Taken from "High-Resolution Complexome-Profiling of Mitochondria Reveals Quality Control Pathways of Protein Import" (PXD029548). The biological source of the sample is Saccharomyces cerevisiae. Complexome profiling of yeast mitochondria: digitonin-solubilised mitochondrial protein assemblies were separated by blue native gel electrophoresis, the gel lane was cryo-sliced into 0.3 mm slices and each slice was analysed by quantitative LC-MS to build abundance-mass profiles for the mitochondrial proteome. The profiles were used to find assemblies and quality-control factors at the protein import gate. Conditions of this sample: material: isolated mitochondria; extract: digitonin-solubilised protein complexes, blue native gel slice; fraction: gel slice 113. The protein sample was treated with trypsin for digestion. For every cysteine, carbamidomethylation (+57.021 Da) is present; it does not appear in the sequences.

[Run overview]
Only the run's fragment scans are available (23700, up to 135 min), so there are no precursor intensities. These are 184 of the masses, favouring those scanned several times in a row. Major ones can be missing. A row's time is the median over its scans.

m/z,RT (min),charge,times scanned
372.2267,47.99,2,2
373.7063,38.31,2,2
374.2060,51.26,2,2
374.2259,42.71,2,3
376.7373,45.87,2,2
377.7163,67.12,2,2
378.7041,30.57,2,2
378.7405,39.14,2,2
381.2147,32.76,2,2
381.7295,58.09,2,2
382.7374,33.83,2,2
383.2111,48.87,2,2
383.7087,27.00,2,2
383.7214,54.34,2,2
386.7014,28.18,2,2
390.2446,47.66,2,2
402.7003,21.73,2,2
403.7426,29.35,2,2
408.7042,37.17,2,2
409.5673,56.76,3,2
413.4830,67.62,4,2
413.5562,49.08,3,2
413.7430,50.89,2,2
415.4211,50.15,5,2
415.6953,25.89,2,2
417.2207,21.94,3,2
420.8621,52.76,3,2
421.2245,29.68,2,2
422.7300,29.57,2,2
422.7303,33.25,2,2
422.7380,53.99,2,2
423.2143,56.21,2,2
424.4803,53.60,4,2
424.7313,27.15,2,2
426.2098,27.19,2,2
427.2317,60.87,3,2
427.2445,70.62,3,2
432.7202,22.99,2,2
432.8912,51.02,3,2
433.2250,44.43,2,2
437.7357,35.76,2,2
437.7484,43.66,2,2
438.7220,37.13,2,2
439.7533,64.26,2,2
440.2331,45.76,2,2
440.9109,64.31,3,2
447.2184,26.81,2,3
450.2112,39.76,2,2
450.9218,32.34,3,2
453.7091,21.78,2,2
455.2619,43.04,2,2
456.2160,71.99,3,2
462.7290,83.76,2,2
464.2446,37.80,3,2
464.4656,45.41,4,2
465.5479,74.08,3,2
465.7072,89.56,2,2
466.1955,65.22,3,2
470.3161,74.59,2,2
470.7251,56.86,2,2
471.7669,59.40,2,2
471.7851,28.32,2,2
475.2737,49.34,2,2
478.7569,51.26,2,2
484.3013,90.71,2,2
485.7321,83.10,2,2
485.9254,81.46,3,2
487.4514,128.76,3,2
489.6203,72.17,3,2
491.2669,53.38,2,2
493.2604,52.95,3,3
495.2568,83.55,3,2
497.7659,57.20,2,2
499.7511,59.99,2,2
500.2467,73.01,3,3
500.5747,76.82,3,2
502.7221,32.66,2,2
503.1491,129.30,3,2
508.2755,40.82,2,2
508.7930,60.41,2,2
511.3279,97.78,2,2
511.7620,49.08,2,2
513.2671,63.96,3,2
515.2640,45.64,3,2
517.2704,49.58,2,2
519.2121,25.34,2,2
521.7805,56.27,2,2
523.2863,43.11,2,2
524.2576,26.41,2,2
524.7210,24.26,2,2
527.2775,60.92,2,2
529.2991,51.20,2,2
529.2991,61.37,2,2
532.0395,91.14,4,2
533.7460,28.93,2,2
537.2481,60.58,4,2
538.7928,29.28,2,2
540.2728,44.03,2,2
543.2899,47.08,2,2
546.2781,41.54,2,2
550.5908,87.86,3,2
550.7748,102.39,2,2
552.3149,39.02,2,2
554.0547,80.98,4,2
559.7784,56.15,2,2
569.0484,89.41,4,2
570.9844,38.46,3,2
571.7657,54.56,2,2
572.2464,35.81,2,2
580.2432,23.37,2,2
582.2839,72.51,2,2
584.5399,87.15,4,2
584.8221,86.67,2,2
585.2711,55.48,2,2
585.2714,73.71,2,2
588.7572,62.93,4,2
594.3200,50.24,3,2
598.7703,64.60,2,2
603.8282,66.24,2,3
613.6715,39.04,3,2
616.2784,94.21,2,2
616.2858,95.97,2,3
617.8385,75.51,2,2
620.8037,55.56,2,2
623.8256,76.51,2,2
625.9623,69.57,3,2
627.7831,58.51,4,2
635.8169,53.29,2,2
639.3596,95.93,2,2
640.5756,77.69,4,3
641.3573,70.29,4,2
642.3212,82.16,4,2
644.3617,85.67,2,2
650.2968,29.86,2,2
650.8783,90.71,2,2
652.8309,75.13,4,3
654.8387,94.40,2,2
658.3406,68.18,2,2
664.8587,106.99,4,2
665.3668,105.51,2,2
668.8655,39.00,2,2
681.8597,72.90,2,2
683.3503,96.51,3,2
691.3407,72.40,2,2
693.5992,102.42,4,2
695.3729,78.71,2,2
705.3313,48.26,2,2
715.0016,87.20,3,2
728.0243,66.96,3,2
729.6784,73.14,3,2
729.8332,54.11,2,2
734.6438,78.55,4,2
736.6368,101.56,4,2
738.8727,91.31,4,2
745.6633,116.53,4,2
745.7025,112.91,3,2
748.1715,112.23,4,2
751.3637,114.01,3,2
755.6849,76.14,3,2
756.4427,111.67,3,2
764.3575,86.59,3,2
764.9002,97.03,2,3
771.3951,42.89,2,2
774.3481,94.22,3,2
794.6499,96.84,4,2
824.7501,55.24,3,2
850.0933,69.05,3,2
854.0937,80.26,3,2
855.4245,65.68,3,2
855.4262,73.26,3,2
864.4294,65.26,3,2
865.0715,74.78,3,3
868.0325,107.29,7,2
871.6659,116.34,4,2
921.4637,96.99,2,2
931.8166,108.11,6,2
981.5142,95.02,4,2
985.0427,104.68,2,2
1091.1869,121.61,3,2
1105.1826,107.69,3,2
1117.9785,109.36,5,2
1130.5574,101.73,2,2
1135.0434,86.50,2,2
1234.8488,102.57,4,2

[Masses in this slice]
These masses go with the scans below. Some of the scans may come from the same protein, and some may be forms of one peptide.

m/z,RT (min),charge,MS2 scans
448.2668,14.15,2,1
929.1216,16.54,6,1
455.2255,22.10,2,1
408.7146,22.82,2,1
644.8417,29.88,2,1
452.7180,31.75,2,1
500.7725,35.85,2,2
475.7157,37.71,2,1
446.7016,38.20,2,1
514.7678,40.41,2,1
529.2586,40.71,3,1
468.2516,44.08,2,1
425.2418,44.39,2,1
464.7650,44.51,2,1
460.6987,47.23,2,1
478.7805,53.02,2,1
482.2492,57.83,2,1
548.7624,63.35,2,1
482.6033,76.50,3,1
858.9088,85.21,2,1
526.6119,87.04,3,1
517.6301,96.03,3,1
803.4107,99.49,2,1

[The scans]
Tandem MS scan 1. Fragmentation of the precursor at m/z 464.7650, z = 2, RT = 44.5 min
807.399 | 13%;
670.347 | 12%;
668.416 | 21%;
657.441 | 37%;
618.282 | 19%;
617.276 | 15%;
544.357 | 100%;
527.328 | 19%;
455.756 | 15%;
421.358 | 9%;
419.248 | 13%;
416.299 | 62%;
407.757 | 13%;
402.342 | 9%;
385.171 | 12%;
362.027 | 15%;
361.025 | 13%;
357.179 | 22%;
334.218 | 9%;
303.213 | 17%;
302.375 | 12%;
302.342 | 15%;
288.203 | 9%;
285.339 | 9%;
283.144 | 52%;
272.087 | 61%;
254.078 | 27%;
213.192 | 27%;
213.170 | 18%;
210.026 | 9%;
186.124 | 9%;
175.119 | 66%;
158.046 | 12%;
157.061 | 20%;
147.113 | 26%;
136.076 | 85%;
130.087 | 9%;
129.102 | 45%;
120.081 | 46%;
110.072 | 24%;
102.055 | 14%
Matched peaks: 175.12 y_1 +R | 303.21 y_2 +K | 416.30 y_3 +L | 544.36 y_4 +Q | 657.44 y_5 +L | 158.05 b_1 +[Formyl]-E | 272.09 b_2 +N | 385.17 b_3 +L | 527.33 y_4-NH3 | 254.08 b_2-H2O | 357.18 a_3 | 455.76 precursor-H2O++ | 102.06 E immonium
Likeliest peptide: [Formyl]-ENLQLKR
Confidence in the match: fairly confident, 85%

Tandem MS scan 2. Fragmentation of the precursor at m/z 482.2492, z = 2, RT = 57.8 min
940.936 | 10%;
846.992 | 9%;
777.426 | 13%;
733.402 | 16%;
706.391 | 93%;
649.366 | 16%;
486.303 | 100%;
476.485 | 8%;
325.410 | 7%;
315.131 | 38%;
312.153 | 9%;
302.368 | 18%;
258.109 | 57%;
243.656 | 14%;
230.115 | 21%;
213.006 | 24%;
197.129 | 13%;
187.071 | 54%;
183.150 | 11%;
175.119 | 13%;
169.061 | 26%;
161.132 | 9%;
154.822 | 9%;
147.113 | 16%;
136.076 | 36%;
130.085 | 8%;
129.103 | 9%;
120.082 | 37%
Matched peaks: 175.12 y_1 +R | 486.30 y_4 +PLT | 243.66 y_4++ | 649.37 y_5 +Y | 706.39 y_6 +G | 777.43 y_7 +A | 187.07 b_2 +[Formyl]-SA | 258.11 b_3 +A | 315.13 b_4 +G | 169.06 b_2-H2O | 230.12 a_3 | 136.08 Y immonium
Likeliest peptide: [Formyl]-SAAGYPLTR
Confidence in the match: fairly confident, 90%

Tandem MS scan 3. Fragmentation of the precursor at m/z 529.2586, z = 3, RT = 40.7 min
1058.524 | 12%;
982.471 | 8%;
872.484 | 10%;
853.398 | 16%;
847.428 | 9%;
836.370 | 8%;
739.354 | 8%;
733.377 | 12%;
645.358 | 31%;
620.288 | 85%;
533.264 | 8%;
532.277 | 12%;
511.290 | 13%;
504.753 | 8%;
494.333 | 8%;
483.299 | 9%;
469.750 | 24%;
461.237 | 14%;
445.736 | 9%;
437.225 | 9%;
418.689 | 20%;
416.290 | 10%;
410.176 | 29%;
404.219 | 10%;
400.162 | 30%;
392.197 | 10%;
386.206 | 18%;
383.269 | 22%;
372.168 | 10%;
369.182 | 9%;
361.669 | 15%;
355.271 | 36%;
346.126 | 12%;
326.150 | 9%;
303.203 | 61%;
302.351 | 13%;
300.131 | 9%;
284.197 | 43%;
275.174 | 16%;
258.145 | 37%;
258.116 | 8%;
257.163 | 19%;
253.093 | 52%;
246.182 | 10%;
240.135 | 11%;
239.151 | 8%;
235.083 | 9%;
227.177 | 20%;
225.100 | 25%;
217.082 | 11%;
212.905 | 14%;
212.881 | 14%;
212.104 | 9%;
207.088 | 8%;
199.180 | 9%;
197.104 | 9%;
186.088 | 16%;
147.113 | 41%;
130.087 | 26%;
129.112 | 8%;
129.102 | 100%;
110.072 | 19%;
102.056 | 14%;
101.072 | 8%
Matched peaks: 147.11 y_1 +K | 275.17 y_2 +Q | 404.22 y_3 +E | 533.26 y_4 +E | 620.29 y_5 +S | 733.38 y_6 +I | 847.43 y_7 +N | 1058.52 y_9 +PN | 253.09 b_2 +[Formyl]-SH | 400.16 b_3 +F | 739.35 b_6 +KPN | 853.40 b_7 +N | 129.10 y_1-H2O | 130.09 y_1-NH3 | 257.16 y_2-H2O | 258.15 y_2-NH3 | 386.21 y_3-H2O | 235.08 b_2-H2O | 361.67 b_6-NH3++ | 836.37 b_7-NH3 | 418.69 b_7-NH3++ | 225.10 a_2 | 372.17 a_3 | 212.10 PN internal | 217.08 SE internal | 346.13 SEE internal | 101.07 Q immonium | 102.06 E immonium | 110.07 H immonium
Likeliest peptide: [Formyl]-SHFKPNNISEEQK
Confidence in the match: leaning, 75%
Also possible: S[Formyl]HFKPNNISEEQK [doubtful, 10%]
Same sequence; the site is what is uncertain.

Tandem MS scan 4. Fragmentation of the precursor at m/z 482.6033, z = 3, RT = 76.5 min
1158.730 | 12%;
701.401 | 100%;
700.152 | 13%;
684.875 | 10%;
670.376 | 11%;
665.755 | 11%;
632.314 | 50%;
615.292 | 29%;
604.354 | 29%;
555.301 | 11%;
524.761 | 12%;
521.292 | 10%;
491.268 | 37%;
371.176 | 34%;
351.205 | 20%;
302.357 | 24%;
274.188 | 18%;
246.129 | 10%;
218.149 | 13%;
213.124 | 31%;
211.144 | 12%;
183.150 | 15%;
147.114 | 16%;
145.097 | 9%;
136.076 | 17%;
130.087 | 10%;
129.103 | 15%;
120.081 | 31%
Matched peaks: 147.11 y_1 +K | 218.15 y_2 +A | 491.27 y_4 +CI | 604.35 y_5 +I | 701.40 y_6 +P | 351.21 y_6++ | 632.31 b_6 | 129.10 y_1-H2O | 130.09 y_1-NH3 | 615.29 b_6-NH3 | 183.15 LP-CO internal | 211.14 LP internal | 371.18 PIC internal | 555.30 PICIA internal | 120.08 F immonium
Likeliest peptide: KQGFGNLPICIAK
Confidence in the match: confident, 99%

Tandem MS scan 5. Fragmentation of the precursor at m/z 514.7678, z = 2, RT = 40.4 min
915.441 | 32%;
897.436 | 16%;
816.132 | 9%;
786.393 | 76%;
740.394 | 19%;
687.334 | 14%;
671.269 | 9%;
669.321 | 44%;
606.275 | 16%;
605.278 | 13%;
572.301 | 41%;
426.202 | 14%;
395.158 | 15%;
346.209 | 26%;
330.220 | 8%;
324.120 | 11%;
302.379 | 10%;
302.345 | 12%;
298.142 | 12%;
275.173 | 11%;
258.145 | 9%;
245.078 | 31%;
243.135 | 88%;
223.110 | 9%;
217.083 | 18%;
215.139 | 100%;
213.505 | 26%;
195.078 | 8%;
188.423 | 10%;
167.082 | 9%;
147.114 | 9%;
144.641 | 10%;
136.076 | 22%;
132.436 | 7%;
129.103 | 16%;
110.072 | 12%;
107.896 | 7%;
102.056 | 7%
Matched peaks: 147.11 y_1 +K | 275.17 y_2 +Q | 346.21 y_3 +A | 572.30 y_5 +PE | 687.33 y_6 +S[Formyl] | 786.39 y_7 +V | 915.44 y_8 +E | 243.14 b_2 +IE | 129.10 y_1-H2O | 258.15 y_2-NH3 | 669.32 y_6-H2O | 897.44 y_8-H2O | 215.14 a_2 | 298.14 PEA internal | 426.20 PEAQ internal | 102.06 E immonium
Likeliest peptide: IEVS[Formyl]PEAQK
Confidence in the match: fairly confident, 90%

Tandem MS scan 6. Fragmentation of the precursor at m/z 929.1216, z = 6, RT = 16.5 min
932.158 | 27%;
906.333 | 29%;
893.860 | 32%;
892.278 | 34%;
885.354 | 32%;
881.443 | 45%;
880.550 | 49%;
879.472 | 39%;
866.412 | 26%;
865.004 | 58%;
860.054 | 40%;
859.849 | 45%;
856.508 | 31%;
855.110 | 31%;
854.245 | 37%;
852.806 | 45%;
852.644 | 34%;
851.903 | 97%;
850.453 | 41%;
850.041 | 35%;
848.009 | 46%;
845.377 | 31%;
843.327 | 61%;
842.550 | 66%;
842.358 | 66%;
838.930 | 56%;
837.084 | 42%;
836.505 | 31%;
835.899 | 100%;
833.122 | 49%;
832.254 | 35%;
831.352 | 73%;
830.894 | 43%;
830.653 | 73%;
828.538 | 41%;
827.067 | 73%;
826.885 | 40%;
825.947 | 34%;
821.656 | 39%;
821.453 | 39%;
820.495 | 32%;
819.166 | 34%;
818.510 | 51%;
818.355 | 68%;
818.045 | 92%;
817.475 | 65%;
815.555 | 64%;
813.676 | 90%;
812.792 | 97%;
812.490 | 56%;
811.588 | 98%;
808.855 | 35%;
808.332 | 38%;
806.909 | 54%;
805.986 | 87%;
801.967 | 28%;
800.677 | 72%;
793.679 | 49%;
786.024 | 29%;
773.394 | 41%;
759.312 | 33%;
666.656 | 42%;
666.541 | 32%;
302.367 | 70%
Matched peaks: nothing assigned
Likeliest peptide: none found

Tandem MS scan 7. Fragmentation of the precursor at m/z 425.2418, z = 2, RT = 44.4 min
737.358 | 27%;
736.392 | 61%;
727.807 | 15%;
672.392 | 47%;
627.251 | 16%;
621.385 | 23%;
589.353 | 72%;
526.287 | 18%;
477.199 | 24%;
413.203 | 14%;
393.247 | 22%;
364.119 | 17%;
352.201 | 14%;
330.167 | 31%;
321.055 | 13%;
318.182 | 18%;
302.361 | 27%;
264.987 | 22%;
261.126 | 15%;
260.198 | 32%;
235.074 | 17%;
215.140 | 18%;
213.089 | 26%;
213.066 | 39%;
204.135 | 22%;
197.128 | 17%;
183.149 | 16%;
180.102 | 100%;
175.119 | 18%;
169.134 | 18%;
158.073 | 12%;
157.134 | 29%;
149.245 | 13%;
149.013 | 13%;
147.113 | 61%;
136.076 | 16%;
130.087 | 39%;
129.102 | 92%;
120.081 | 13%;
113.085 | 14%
Matched peaks: 147.11 y_1 +K | 260.20 y_2 +I | 589.35 y_5 +SEI | 736.39 y_6 +M[Oxidation] | 261.13 b_2 +LM[Oxidation] | 477.20 b_4 +SE | 129.10 y_1-H2O | 130.09 y_1-NH3 | 672.39 y_6-CH4SO | 197.13 b_2-CH4SO | 413.20 b_4-CH4SO | 526.29 b_5-CH4SO | 330.17 SEI internal | 364.12 M[Oxidation]SE internal
Likeliest peptide: LM[Oxidation]SEIIK
Confidence in the match: confident, 98%

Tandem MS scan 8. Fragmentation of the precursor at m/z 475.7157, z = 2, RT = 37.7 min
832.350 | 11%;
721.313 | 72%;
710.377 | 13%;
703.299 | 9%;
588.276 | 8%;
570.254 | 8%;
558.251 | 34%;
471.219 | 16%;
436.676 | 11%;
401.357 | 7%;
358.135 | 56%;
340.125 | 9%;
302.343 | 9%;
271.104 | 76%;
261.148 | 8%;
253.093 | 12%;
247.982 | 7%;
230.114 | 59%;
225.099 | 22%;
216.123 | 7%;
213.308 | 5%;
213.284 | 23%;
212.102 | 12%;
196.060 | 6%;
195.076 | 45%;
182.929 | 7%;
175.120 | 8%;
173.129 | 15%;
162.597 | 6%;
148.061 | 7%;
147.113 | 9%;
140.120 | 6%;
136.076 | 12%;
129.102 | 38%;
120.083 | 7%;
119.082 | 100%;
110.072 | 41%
Matched peaks: 271.10 y_2 +HD | 358.14 y_3 +S | 471.22 y_4 +L | 558.25 y_5 +S | 721.31 y_6 +Y | 230.11 b_2 +TQ | 253.09 y_2-H2O | 340.13 y_3-H2O | 703.30 y_6-H2O | 832.35 y_7-NH3 | 212.10 b_2-H2O | 225.10 SH internal | 110.07 H immonium | 136.08 Y immonium
Likeliest peptide: TQYSLSHD
Confidence in the match: confident, 99%

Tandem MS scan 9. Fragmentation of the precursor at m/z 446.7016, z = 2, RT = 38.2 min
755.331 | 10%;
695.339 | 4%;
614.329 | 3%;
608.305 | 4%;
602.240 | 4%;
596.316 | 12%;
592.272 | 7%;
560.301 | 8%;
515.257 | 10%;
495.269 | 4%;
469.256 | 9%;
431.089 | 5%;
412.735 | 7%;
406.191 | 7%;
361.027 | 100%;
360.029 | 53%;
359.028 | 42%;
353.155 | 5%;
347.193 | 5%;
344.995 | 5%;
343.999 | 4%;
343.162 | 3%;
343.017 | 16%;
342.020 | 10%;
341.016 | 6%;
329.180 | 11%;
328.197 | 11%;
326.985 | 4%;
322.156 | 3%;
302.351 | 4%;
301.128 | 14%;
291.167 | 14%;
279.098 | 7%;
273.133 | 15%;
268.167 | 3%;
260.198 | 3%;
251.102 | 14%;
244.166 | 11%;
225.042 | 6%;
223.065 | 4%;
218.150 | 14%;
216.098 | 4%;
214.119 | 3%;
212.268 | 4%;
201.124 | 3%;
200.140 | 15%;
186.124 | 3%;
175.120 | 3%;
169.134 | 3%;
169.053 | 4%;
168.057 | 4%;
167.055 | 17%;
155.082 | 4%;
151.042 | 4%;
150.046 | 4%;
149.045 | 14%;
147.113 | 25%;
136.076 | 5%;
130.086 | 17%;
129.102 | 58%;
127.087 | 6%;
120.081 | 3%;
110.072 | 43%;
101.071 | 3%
Matched peaks: 147.11 y_1 +K | 291.17 y_3 +GS | 406.19 y_4 +D | 592.27 y_5 +W | 755.33 y_6 +Y | 301.13 b_2 +HY | 602.24 b_4 +WD | 129.10 y_1-H2O | 130.09 y_1-NH3 | 273.13 a_2 | 110.07 H immonium | 136.08 Y immonium
Likeliest peptide: HYWDGSK
Confidence in the match: confident, 99%

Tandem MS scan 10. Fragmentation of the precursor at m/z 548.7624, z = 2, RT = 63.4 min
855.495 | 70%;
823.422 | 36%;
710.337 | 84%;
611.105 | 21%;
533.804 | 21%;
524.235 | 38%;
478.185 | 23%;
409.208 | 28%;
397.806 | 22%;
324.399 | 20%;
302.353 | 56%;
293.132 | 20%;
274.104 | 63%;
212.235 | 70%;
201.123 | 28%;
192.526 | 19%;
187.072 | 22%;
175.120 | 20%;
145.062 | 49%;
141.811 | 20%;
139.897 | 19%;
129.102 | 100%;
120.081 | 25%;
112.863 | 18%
Matched peaks: 409.21 y_3 +FDK | 524.24 y_4 +D | 710.34 y_6 +SV | 823.42 y_7 +I | 145.06 b_2 +SG | 274.10 b_3 +E | 129.10 y_1-H2O | 120.08 F immonium
Likeliest peptide: SGEISVDFDK
Confidence in the match: confident, 99%

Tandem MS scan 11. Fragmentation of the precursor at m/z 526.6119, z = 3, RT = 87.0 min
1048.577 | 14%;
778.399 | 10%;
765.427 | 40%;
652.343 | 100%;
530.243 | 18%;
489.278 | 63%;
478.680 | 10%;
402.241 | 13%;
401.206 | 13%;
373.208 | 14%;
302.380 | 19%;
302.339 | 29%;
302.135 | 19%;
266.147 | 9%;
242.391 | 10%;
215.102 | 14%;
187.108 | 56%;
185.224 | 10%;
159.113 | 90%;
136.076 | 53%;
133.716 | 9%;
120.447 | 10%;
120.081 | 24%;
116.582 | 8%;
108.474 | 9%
Matched peaks: 402.24 y_3 +NLR | 489.28 y_4 +S | 652.34 y_5 +Y | 765.43 y_6 +L | 1048.58 y_9 +PSV | 187.11 b_2 +SV | 302.14 b_3 +D | 401.21 b_4 +V | 530.24 b_5 +E | 159.11 a_2 | 373.21 a_4 | 215.10 VD internal | 136.08 Y immonium
Likeliest peptide: SVDVEPSVLYSNLR
Confidence in the match: confident, 99%

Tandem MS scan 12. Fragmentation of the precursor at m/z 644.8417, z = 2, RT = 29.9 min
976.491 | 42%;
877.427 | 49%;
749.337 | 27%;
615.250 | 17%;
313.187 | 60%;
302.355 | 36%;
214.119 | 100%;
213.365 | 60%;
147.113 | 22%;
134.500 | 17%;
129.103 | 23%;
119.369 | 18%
Matched peaks: 147.11 y_1 +K | 749.34 y_7 | 877.43 y_8 +K | 976.49 y_9 +V | 214.12 b_2 +VN | 313.19 b_3 +V | 129.10 y_1-H2O
Likeliest peptide: VNVVKEDEASAK
Confidence in the match: fairly confident, 90%

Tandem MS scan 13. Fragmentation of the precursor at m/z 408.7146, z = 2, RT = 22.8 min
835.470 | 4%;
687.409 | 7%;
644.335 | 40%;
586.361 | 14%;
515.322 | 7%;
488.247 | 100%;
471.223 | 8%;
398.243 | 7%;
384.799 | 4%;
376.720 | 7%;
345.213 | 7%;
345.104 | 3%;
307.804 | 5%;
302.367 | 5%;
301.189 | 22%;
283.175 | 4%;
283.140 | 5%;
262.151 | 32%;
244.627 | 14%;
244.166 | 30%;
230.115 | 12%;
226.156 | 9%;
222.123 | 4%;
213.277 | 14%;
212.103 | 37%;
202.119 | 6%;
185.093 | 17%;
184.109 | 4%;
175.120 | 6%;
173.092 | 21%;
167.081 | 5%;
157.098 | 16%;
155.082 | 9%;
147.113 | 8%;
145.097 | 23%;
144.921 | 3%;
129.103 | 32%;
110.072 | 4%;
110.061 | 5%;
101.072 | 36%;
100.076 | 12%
Matched peaks: 175.12 y_1 +R | 262.15 y_2 +S | 488.25 y_4 +PE | 244.63 y_4++ | 644.34 y_6 +GV | 173.09 b_2 +AT | 230.12 b_3 +G | 471.22 y_4-NH3 | 155.08 b_2-H2O | 212.10 b_3-H2O | 145.10 a_2 | 202.12 a_3 | 129.10 GV-CO internal | 157.10 GV internal
Likeliest peptide: ATGVPESR
Confidence in the match: confident, 99%

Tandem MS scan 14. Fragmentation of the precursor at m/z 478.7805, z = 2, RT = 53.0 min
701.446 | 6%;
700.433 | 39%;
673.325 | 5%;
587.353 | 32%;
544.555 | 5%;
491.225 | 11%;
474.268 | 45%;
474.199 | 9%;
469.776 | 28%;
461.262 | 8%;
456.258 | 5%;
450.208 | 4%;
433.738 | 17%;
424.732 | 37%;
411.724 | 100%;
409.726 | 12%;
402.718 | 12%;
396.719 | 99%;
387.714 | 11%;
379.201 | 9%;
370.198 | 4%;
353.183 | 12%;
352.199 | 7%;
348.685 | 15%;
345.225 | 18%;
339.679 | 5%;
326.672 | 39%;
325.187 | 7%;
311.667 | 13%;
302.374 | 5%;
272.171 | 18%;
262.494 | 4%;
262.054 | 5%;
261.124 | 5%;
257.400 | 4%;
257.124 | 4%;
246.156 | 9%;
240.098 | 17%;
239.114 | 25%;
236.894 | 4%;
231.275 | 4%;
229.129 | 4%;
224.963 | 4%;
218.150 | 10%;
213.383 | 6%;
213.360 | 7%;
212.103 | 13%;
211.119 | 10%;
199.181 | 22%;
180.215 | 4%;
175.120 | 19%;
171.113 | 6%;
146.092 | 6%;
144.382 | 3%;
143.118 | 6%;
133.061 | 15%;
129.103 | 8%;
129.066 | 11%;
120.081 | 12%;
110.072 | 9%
Matched peaks: 175.12 y_1 +R | 246.16 y_2 +A | 345.23 y_3 +V | 474.27 y_4 +E | 587.35 y_5 +I | 700.43 y_6 +L | 257.12 b_2 +QQ | 456.26 y_4-H2O | 239.11 b_2-H2O | 240.10 b_2-NH3 | 352.20 b_3-H2O | 353.18 b_3-NH3 | 229.13 a_2 | 469.78 precursor-H2O++
Likeliest peptide: QQLIEVAR
Confidence in the match: confident, 99%

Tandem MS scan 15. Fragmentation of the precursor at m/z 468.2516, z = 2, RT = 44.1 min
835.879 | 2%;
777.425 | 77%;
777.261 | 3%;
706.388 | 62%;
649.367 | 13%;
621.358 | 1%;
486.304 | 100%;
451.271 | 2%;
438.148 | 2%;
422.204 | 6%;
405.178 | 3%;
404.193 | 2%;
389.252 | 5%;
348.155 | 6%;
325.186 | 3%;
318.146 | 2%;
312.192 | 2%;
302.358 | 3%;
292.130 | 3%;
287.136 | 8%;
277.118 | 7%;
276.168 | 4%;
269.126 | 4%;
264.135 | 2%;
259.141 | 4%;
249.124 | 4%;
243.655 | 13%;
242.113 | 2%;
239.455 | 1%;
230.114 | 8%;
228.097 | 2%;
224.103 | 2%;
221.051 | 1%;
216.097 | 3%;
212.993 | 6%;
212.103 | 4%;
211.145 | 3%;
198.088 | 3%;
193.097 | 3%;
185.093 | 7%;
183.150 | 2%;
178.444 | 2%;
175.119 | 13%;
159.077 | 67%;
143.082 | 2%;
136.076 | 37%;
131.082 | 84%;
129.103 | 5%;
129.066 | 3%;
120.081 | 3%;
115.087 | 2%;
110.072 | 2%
Relative to scan 2, the neutral mass is about 28.00 Da lighter. Recurring here: that scan's y_1, y_4, y_4++, y_5, y_6 and y_7. Shifted by that mass: scan 2's b_2 to 159.08, b_3 to 230.11, b_4 to 287.14.
Matched peaks: 175.12 y_1 +R | 276.17 y_2 +T | 389.25 y_3 +L | 486.30 y_4 +P | 243.66 y_4++ | 649.37 y_5 +Y | 325.19 y_5++ | 706.39 y_6 +G | 777.43 y_7 +A | 159.08 b_2 +SA | 230.11 b_3 +A | 287.14 b_4 +G | 259.14 y_2-NH3 | 212.10 b_3-H2O | 269.13 b_4-H2O | 131.08 a_2 | 115.09 AA-CO internal | 129.07 AG internal | 143.08 AA internal | 183.15 PL-CO internal | 211.15 PL internal | 292.13 AGY internal | 312.19 PLT internal | 318.15 GYP internal | 136.08 Y immonium
Likeliest peptide: SAAGYPLTR
Confidence in the match: confident, 99%

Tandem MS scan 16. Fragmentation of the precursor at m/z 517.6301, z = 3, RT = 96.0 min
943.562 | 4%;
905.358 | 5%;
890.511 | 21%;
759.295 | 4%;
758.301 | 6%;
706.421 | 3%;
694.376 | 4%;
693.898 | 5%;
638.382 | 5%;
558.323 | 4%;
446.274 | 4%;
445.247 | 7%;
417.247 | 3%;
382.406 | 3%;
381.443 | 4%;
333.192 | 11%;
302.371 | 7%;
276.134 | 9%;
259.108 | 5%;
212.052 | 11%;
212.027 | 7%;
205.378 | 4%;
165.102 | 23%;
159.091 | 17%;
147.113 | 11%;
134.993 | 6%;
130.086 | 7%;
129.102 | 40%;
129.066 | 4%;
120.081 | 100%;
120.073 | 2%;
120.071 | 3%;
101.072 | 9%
Matched peaks: 147.11 y_1 +K | 333.19 y_2 +W | 446.27 y_3 +L | 706.42 y_5 +FL | 890.51 y_7 +PS | 638.38 y_11++ | 276.13 b_2 +FQ | 129.10 y_1-H2O | 130.09 y_1-NH3 | 693.90 y_12-NH3++ | 259.11 b_2-NH3 | 694.38 b_12-NH3++ | 445.25 PSFL internal | 101.07 Q immonium | 120.08 F immonium | 159.09 W immonium
Likeliest peptide: FQSGIKPSFLLWK
Confidence in the match: confident, 99%

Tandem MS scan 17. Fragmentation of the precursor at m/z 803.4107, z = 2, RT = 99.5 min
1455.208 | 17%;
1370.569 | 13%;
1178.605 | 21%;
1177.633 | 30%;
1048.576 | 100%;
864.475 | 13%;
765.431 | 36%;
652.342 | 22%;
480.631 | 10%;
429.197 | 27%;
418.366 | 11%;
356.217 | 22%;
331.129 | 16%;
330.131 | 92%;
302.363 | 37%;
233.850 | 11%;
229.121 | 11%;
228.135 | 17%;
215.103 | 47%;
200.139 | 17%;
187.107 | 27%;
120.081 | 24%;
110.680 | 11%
Matched peaks: 652.34 y_5 | 765.43 y_6 +L | 1048.58 y_9 +PSV | 1177.63 y_10 +E | 215.10 b_2 +[Formyl]-SV | 330.13 b_3 +D | 429.20 b_4 +V | 187.11 a_2 | 200.14 NL-CO internal | 228.14 NL internal | 229.12 VE internal
Likeliest peptide: [Formyl]-SVDVEPSVLYSNLR
Confidence in the match: doubtful, 25%
Also possible: S[Formyl]VDVEPSVLYSNLR [doubtful, 10%]
Same sequence; the site is what is uncertain.

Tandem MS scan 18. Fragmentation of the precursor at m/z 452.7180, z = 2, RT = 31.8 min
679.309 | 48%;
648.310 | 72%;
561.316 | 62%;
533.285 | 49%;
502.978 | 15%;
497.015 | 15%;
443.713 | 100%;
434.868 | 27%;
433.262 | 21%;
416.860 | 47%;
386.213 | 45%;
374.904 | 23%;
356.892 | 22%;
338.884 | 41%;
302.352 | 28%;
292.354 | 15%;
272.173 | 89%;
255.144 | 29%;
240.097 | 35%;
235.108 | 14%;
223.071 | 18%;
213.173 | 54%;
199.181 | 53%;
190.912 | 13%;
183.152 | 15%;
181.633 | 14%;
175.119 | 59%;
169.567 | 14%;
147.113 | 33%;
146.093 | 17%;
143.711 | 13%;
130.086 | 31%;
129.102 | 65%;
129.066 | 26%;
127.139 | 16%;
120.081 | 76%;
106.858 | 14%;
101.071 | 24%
Matched peaks: 175.12 y_1 +R | 272.17 y_2 +P | 386.21 y_3 +N | 533.29 y_4 +F | 648.31 y_5 +D | 255.14 y_2-NH3 | 240.10 b_2-NH3 | 101.07 a_1 | 443.71 precursor-H2O++ | 120.08 F immonium
Likeliest peptide: QQDFNPR
Confidence in the match: confident, 99%

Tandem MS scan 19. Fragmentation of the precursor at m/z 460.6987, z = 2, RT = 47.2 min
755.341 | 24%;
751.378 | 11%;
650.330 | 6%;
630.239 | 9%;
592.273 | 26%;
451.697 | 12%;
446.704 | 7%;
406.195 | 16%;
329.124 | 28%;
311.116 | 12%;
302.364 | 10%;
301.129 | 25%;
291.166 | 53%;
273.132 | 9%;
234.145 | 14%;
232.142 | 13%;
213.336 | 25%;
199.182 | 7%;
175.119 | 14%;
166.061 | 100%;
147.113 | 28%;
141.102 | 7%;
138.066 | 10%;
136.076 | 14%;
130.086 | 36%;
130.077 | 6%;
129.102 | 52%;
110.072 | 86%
Relative to scan 9, the neutral mass is about 27.99 Da heavier. The peaks in common include scan 9's y_1, y_3, y_4, y_5 and y_6. Shifted by that mass: that scan's b_2 to 329.12.
Matched peaks: 147.11 y_1 +K | 234.15 y_2 +S | 291.17 y_3 +G | 406.20 y_4 +D | 592.27 y_5 +W | 755.34 y_6 +Y | 166.06 b_1 +[Formyl]-H | 329.12 b_2 +Y | 129.10 y_1-H2O | 130.09 y_1-NH3 | 311.12 b_2-H2O | 138.07 a_1 | 301.13 a_2 | 451.70 precursor-H2O++ | 110.07 H immonium | 136.08 Y immonium
Likeliest peptide: [Formyl]-HYWDGSK
Confidence in the match: fairly confident, 90%

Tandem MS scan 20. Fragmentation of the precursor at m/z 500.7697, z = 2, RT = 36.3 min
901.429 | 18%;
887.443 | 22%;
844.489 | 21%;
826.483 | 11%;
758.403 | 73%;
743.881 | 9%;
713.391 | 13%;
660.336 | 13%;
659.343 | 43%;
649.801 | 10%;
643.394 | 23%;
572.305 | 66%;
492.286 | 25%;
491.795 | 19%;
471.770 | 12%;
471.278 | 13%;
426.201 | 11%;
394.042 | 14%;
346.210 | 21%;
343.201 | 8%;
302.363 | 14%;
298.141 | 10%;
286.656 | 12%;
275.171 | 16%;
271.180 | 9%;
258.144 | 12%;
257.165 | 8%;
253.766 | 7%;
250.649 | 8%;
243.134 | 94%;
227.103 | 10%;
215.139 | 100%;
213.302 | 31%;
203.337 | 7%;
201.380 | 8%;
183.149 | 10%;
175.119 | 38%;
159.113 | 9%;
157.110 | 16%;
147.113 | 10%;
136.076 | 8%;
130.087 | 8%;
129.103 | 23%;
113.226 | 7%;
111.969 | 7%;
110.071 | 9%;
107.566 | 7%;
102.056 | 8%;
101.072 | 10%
Against scan 5, this peptide measures about 28.00 Da lighter. Recurring here: that scan's b_2, y_1, y_2, y_3 and y_5. Shifted by that mass: that scan's y_6 to 659.34, y_7 to 758.40, y_8 to 887.44.
Matched peaks: 147.11 y_1 +K | 275.17 y_2 +Q | 346.21 y_3 +A | 572.31 y_5 +PE | 286.66 y_5++ | 659.34 y_6 +S | 758.40 y_7 +V | 887.44 y_8 +E | 243.13 b_2 +IE | 129.10 y_1-H2O | 130.09 y_1-NH3 | 258.14 y_2-NH3 | 215.14 a_2 | 227.10 PE internal | 298.14 PEA internal | 426.20 PEAQ internal | 101.07 Q immonium | 102.06 E immonium
Likeliest peptide: IEVSPEAQK
Confidence in the match: confident, 99%

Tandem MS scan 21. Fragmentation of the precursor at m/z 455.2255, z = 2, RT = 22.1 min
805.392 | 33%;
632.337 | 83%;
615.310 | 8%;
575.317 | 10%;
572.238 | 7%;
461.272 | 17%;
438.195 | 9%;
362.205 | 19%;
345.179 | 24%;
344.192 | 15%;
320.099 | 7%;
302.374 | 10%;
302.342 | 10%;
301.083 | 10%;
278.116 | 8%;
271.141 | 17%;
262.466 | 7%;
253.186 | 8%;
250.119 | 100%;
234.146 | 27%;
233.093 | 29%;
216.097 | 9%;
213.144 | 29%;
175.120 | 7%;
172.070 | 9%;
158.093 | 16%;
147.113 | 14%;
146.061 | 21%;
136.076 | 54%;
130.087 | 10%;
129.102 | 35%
Matched peaks: 147.11 y_1 +K | 234.15 y_2 +S | 362.21 y_3 +Q | 461.27 y_4 +V | 575.32 y_5 +N | 632.34 y_6 +G | 278.12 b_2 +NY | 129.10 y_1-H2O | 130.09 y_1-NH3 | 344.19 y_3-H2O | 345.18 y_3-NH3 | 615.31 y_6-NH3 | 250.12 a_2 | 216.10 QS internal | 271.14 GNV internal | 136.08 Y immonium
Likeliest peptide: NYGNVQSK
Confidence in the match: confident, 99%

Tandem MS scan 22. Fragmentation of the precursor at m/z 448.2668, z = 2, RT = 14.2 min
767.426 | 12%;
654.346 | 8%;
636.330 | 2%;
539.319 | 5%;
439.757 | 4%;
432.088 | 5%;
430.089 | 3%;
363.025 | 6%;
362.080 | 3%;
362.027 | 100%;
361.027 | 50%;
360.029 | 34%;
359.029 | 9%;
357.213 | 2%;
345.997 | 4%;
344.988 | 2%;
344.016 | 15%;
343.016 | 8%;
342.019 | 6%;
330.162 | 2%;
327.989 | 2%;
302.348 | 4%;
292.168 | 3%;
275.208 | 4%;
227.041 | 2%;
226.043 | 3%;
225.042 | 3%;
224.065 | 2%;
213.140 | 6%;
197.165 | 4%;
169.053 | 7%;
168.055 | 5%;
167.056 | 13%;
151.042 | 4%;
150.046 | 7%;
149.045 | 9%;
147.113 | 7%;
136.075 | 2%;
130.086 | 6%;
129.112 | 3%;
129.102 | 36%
Matched peaks: 147.11 y_1 +K | 275.21 y_2 +K | 539.32 y_4 +TY | 654.35 y_5 +D | 767.43 y_6 +I | 357.21 b_3 +KID | 129.10 y_1-H2O | 130.09 y_1-NH3 | 636.33 y_5-H2O | 439.76 precursor-NH3++ | 136.08 Y immonium
Likeliest peptide: KIDTYKK
Confidence in the match: fairly confident, 90%

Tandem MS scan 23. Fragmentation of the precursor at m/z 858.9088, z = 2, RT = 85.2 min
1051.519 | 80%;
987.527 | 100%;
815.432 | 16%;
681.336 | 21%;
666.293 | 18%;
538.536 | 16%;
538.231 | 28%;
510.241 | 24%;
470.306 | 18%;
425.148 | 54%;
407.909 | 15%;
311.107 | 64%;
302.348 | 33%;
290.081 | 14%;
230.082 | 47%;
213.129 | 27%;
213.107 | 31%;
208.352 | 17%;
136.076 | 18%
Matched peaks: 1051.52 y_9 | 311.11 b_2 +YM[Oxidation] | 425.15 b_3 +N | 538.23 b_4 +L | 666.29 b_5 +Q | 470.31 y_4-CH4SO | 987.53 y_9-CH4SO | 136.08 Y immonium
Likeliest peptide: YM[Oxidation]NLQPFGTDVM[Oxidation]LR
Confidence in the match: fairly confident, 90%

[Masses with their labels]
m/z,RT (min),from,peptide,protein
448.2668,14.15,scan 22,KIDTYKK,MIS1
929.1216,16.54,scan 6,unlabelled,-
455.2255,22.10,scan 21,NYGNVQSK,YLH47
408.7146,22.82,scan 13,ATGVPESR,YLH47
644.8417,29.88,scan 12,VNVVKEDEASAK,YLH47
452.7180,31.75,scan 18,QQDFNPR,MBA1
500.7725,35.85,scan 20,IEVSPEAQK,MIS1
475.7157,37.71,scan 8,TQYSLSHD,MIS1 (or a close relative)
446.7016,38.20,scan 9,HYWDGSK,YLH47
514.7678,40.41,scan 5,IEVS[Formyl]PEAQK,MIS1
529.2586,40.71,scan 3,[Formyl]-SHFKPNNISEEQK (site uncertain),YLH47
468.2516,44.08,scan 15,SAAGYPLTR,YLH47
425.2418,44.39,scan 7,LM[Oxidation]SEIIK,YLH47
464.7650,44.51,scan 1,[Formyl]-ENLQLKR,YLH47
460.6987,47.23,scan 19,[Formyl]-HYWDGSK,YLH47
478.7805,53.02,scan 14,QQLIEVAR,YLH47
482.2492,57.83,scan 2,[Formyl]-SAAGYPLTR,YLH47
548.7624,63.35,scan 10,SGEISVDFDK,MRPL1
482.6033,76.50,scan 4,KQGFGNLPICIAK,MIS1
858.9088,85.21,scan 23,YM[Oxidation]NLQPFGTDVM[Oxidation]LR,YLH47
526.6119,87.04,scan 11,SVDVEPSVLYSNLR,YLH47
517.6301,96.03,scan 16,FQSGIKPSFLLWK,MBA1
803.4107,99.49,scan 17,[Formyl]-SVDVEPSVLYSNLR (only a guess),"YLH47, if the peptide is right"

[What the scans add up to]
- Scans 1, 2, 3, 7, 9, 11, 12, 13, 14, 15, 19, 21 and 23: 11 peptides of LETM1 domain-containing protein YLH47, mitochondrial (YLH47, Q06493). These scans cover residues 91-97, 113-121, 123-129, 187-193, 197-209, 221-236, 258-271, 312-325, 348-355 and 379-390 of its 454 residues. Scan 17 may belong here too.
- Scans 4, 5, 8, 20 and 22: 4 peptides of C-1-tetrahydrofolate synthase, mitochondrial (MIS1, P09440). These scans cover residues 880-915 of its 975 residues. 1 of the peptides could also come from a close relative.
- Scans 16 and 18: 2 peptides of Inner membrane mitoribosome receptor MBA1, mitochondrial (MBA1, P38300). These scans cover residues 48-54 and 104-116 of its 278 residues.